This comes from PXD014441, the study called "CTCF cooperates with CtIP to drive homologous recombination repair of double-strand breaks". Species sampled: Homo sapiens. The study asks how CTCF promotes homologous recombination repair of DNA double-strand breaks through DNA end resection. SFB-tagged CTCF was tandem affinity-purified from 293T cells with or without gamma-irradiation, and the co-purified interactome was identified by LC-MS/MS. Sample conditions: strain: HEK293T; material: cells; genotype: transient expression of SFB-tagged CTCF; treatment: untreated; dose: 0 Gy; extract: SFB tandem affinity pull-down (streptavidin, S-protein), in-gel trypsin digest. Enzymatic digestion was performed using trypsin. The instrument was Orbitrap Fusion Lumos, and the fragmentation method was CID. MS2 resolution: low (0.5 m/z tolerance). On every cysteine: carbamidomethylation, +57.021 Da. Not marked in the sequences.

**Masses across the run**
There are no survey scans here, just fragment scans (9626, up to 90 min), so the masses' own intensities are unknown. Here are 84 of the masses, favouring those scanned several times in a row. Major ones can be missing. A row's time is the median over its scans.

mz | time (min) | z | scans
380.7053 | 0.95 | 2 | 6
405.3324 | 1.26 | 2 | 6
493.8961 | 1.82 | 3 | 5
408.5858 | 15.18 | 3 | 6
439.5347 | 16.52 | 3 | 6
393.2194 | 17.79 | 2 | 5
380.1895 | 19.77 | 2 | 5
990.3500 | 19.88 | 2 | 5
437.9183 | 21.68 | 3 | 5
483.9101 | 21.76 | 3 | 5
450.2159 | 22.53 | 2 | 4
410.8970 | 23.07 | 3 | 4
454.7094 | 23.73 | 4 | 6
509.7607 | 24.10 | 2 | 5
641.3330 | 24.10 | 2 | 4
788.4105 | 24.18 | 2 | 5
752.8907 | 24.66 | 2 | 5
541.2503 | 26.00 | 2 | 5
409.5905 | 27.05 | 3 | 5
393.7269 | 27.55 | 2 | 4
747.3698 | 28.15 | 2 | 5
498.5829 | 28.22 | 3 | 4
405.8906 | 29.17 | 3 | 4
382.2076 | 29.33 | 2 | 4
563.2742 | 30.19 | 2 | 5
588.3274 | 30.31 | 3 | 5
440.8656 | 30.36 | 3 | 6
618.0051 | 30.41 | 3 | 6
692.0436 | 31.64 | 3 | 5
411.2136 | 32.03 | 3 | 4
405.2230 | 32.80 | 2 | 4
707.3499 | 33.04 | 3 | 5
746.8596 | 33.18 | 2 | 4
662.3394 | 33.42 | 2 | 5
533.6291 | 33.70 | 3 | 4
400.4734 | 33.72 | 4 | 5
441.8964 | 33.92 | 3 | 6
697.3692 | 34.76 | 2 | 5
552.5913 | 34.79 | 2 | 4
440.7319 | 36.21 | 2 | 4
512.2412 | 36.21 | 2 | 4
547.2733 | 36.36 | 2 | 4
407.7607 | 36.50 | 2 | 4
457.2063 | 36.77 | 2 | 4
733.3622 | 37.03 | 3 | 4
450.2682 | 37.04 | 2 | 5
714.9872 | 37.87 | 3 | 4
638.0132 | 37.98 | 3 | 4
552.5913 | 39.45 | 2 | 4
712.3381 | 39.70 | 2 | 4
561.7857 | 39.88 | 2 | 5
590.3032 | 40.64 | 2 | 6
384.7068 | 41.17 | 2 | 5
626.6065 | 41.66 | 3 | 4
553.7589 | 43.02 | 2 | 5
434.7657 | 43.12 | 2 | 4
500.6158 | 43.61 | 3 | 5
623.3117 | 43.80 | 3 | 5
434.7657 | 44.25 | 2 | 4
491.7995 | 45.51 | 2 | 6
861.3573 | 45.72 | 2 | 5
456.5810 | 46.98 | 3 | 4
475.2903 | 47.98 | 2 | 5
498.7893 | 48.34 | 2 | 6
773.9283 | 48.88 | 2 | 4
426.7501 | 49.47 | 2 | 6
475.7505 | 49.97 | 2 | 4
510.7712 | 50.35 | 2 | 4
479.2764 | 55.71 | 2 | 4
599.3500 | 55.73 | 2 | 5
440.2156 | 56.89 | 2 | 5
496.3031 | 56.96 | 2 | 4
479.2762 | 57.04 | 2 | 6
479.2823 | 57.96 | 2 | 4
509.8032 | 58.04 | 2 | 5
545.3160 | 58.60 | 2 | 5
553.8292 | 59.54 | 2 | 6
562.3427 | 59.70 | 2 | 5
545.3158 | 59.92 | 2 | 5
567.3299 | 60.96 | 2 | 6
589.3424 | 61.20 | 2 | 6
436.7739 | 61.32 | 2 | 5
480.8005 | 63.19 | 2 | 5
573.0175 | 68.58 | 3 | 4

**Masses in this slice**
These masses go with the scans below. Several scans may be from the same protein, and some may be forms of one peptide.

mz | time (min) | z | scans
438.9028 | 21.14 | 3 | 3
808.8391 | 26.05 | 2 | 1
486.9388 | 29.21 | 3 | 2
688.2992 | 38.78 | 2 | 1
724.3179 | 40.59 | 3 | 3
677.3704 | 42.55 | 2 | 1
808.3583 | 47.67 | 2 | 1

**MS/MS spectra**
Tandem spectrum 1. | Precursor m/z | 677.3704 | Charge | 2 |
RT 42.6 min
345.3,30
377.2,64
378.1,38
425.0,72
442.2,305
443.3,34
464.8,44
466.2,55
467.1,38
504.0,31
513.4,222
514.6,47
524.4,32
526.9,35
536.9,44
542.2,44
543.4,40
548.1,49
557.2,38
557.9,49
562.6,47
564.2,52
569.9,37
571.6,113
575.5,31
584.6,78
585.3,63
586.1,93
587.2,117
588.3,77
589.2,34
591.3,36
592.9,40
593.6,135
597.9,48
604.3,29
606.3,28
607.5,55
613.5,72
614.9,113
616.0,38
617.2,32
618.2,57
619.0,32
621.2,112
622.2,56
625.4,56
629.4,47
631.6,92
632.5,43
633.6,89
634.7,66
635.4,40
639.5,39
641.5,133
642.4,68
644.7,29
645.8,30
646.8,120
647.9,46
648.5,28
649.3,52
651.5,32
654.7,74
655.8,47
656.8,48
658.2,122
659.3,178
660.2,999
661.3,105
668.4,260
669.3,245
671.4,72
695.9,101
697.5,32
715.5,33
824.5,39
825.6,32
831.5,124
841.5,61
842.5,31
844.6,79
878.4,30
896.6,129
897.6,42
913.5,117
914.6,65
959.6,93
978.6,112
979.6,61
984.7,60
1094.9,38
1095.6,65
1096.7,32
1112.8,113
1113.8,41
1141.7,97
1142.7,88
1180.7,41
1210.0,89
Ions assigned: 585.3 y5, 1095.6 y9, 641.5 b5, 442.2 b7^2+ +KI, 824.5 y7-18, 668.4 p-18^2+, 642.4 b5 M+1, 1096.7 y9 M+1
Rank 1: EERPEKIPDLK
Estimated confidence: toss-up, 60%
Alternatives: something else - toss-up, 40%
From: E3 SUMO-protein ligase NSE2 (NSMCE2, Q96MF7), if the peptide is right

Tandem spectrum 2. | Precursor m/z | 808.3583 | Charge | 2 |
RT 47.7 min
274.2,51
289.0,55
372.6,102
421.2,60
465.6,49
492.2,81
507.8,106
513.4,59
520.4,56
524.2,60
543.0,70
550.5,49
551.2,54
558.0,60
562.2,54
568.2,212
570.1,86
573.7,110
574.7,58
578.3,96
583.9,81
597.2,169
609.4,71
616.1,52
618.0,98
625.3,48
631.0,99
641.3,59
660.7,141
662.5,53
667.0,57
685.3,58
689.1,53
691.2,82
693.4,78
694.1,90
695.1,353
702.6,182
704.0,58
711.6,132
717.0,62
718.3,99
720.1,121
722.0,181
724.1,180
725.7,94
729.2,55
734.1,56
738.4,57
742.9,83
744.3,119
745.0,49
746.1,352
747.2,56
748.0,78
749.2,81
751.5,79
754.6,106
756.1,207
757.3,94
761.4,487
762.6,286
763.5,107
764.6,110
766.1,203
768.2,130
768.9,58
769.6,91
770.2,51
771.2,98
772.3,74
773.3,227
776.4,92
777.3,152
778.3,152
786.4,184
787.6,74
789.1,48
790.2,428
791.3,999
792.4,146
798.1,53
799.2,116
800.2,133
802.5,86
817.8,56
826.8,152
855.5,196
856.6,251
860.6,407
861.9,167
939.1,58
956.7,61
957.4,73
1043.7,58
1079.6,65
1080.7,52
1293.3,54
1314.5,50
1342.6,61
Ions assigned: 274.2 y2 +VR, 761.4 y7, 860.6 y8 +V, 609.4 b5, 756.1 b6 +F, 855.5 b7 +V, 1043.7 b9 +TS, 1342.6 b12 +GEL, 520.4 b4-18, 738.4 b6-18, 757.3 b6 M+1
Rank 1: DCDM(+15.99)AFVTSGELVR
Estimated confidence: toss-up, 45%
Alternatives: something else - toss-up, 55%
From: Transcriptional repressor CTCF (CTCF, P49711), if the peptide is right

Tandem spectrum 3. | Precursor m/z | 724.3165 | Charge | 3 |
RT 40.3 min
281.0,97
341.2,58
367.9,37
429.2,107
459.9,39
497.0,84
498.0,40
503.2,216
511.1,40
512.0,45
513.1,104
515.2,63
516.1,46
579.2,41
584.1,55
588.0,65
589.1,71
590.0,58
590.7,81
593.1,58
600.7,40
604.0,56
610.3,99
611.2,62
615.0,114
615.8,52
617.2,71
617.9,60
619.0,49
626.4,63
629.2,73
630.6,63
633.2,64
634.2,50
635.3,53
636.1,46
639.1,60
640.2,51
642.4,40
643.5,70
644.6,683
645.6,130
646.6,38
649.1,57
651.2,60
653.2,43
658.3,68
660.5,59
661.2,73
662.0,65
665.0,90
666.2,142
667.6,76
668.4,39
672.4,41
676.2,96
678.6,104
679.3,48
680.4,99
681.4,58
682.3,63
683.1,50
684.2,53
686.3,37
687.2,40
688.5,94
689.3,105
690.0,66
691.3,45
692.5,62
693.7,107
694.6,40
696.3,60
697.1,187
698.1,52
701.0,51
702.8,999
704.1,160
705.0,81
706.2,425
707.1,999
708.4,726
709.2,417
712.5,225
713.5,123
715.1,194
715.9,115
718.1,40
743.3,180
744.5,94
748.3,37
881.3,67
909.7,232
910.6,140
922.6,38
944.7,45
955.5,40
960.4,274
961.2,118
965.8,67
Ions assigned: 743.3 y6, 909.7 y15^2+, 960.4 y16^2+ +T, 696.3 b6, 615.0 b10^2+, 715.1 b12^2+ +SL, 706.2 b12-18^2+ or b12-17^2+
Rank 1: (+27.99)-SHTGERPFQCSLCSYASR
Estimated confidence: likely, 75%
Alternatives: S(+27.99)HTGERPFQCSLCSYASR - long shot, 10%; something else - long shot, 15%
Same sequence; the site is what is uncertain.
From: Transcriptional repressor CTCF (CTCF, P49711)

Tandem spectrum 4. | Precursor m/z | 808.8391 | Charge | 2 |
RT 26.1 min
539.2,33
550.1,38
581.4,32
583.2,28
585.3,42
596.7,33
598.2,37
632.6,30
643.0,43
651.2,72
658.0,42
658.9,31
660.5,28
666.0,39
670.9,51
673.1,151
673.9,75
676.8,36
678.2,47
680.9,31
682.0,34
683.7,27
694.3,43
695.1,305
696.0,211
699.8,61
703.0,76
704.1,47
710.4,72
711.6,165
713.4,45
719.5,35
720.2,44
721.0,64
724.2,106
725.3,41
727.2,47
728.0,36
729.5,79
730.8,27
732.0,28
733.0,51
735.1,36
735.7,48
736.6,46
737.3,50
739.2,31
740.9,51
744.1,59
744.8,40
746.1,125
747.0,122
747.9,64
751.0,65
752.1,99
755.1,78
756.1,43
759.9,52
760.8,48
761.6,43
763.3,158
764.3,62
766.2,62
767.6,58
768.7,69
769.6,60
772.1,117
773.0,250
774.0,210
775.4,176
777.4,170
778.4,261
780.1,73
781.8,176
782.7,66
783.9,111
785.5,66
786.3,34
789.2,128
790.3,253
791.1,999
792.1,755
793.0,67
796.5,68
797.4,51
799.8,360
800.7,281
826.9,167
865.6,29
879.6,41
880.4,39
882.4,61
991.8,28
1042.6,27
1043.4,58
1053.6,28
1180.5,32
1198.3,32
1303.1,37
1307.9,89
Ions assigned: no assignments
Rank 1: no peptide assigned

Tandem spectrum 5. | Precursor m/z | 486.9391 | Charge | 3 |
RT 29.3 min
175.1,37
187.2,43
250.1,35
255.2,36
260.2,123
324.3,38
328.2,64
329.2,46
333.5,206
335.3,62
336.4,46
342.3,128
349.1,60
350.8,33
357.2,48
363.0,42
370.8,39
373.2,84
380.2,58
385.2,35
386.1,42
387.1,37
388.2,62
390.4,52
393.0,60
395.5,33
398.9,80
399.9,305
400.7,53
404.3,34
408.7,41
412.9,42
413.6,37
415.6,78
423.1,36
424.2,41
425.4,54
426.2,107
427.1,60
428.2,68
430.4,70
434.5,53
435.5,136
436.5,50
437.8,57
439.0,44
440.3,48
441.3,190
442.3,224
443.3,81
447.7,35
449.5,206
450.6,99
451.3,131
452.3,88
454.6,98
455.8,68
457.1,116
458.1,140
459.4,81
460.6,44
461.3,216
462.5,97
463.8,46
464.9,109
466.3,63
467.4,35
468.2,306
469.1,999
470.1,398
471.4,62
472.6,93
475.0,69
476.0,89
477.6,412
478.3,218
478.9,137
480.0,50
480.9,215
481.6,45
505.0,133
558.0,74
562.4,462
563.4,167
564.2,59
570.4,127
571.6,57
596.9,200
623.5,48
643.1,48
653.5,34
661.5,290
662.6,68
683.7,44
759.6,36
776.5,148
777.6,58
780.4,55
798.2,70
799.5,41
Ions assigned: 404.3 y3 +TRK, 562.4 y5 +GT, 661.5 y6 +V, 464.9 y9^2+ +GPI, 399.9 b8^2+, 449.5 b9^2+ +V, 477.6 b10^2+ +G, 469.1 b10-18^2+, 570.4 y11^2+ or b6-18, 563.4 y5 M+1, 662.6 y6 M+1
Rank 1: YGVNPGPIVGTTRK
Estimated confidence: long shot, 35%
Alternatives: something else - likely, 65%

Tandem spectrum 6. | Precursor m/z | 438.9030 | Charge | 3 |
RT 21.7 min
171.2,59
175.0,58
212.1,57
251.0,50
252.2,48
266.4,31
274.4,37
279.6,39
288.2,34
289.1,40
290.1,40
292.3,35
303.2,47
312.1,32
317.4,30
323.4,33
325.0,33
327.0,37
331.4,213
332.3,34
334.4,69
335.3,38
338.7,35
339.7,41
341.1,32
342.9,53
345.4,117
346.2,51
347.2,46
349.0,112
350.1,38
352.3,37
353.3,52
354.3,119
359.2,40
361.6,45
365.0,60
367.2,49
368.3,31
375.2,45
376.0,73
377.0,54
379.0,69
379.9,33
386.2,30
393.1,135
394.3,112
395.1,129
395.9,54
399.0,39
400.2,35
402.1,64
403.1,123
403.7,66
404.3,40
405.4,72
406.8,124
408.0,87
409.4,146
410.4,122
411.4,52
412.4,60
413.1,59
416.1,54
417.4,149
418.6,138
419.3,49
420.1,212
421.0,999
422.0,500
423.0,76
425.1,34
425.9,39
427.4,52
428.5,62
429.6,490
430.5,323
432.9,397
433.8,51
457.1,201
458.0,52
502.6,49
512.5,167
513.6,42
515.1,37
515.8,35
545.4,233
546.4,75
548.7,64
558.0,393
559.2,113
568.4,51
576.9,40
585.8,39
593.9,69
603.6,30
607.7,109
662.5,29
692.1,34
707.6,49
Ions assigned: 417.4 y4, 457.1 y9^2+, 402.1 b4, 393.1 b8^2+, 432.9 p-18^3+
Rank 1: AGCLGVNLIGANR
Estimated confidence: very likely, 85%
Alternatives: something else - long shot, 15%
From: Helicase ARIP4 (RAD54L2, Q9Y4B4)

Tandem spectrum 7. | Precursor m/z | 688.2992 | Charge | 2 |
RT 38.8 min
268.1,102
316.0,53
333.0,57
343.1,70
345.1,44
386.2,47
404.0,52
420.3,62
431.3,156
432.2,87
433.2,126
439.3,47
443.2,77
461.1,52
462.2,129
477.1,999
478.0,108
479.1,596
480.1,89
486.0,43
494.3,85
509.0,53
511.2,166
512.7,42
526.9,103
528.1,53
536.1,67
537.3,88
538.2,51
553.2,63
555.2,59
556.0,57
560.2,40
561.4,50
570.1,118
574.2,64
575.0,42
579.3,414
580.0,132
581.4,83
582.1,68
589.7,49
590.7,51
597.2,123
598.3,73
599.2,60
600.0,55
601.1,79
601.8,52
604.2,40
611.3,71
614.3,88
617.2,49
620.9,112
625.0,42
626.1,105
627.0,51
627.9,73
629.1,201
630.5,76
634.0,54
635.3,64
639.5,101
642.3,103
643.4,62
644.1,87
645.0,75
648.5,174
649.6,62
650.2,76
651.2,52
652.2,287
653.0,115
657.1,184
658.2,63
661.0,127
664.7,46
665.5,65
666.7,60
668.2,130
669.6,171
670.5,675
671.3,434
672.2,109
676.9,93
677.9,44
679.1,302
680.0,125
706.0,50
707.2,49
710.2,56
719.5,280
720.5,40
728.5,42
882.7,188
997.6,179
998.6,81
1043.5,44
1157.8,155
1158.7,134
Ions assigned: 462.2 y4, 561.4 y5 +V, 648.5 y6 +S, 719.5 y7 +A, 882.7 y8 +Y, 997.6 y9 +D, 1157.8 y10 +C, 579.3 y10^2+, 494.3 b4, 728.5 b6 +YA, 1043.5 b9 +SVE, 630.5 y6-18, 639.5 b5-18, 679.1 p-18^2+, 649.6 y6 M+1, 720.5 y7 M+1, 998.6 y9 M+1, 1158.7 y10 M+1
Rank 1: SMCDYASVEVSK
Estimated confidence: near certain, 99%
From: Transcriptional repressor CTCF (CTCF, P49711)

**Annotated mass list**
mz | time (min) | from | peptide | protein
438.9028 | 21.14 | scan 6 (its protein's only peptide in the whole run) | AGCLGVNLIGANR | RAD54L2 (rests on one peptide)
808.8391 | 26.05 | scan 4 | unassigned | -
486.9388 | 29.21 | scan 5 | YGVNPGPIVGTTRK (only a guess) | -
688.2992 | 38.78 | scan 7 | SMCDYASVEVSK | CTCF
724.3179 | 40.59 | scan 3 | (+27.99)-SHTGERPFQCSLCSYASR (site uncertain) | CTCF
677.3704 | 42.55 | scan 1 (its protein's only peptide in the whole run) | EERPEKIPDLK (uncertain) | NSMCE2, if the peptide is right (rests on one peptide)
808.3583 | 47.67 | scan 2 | DCDM(+15.99)AFVTSGELVR (only a guess) | CTCF, if the peptide is right

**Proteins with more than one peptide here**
- Scans 3 and 7: 2 peptides of Transcriptional repressor CTCF (CTCF, P49711). These scans cover residues 354-365 and 372-389 of its 727 residues. Scan 2 may belong here too.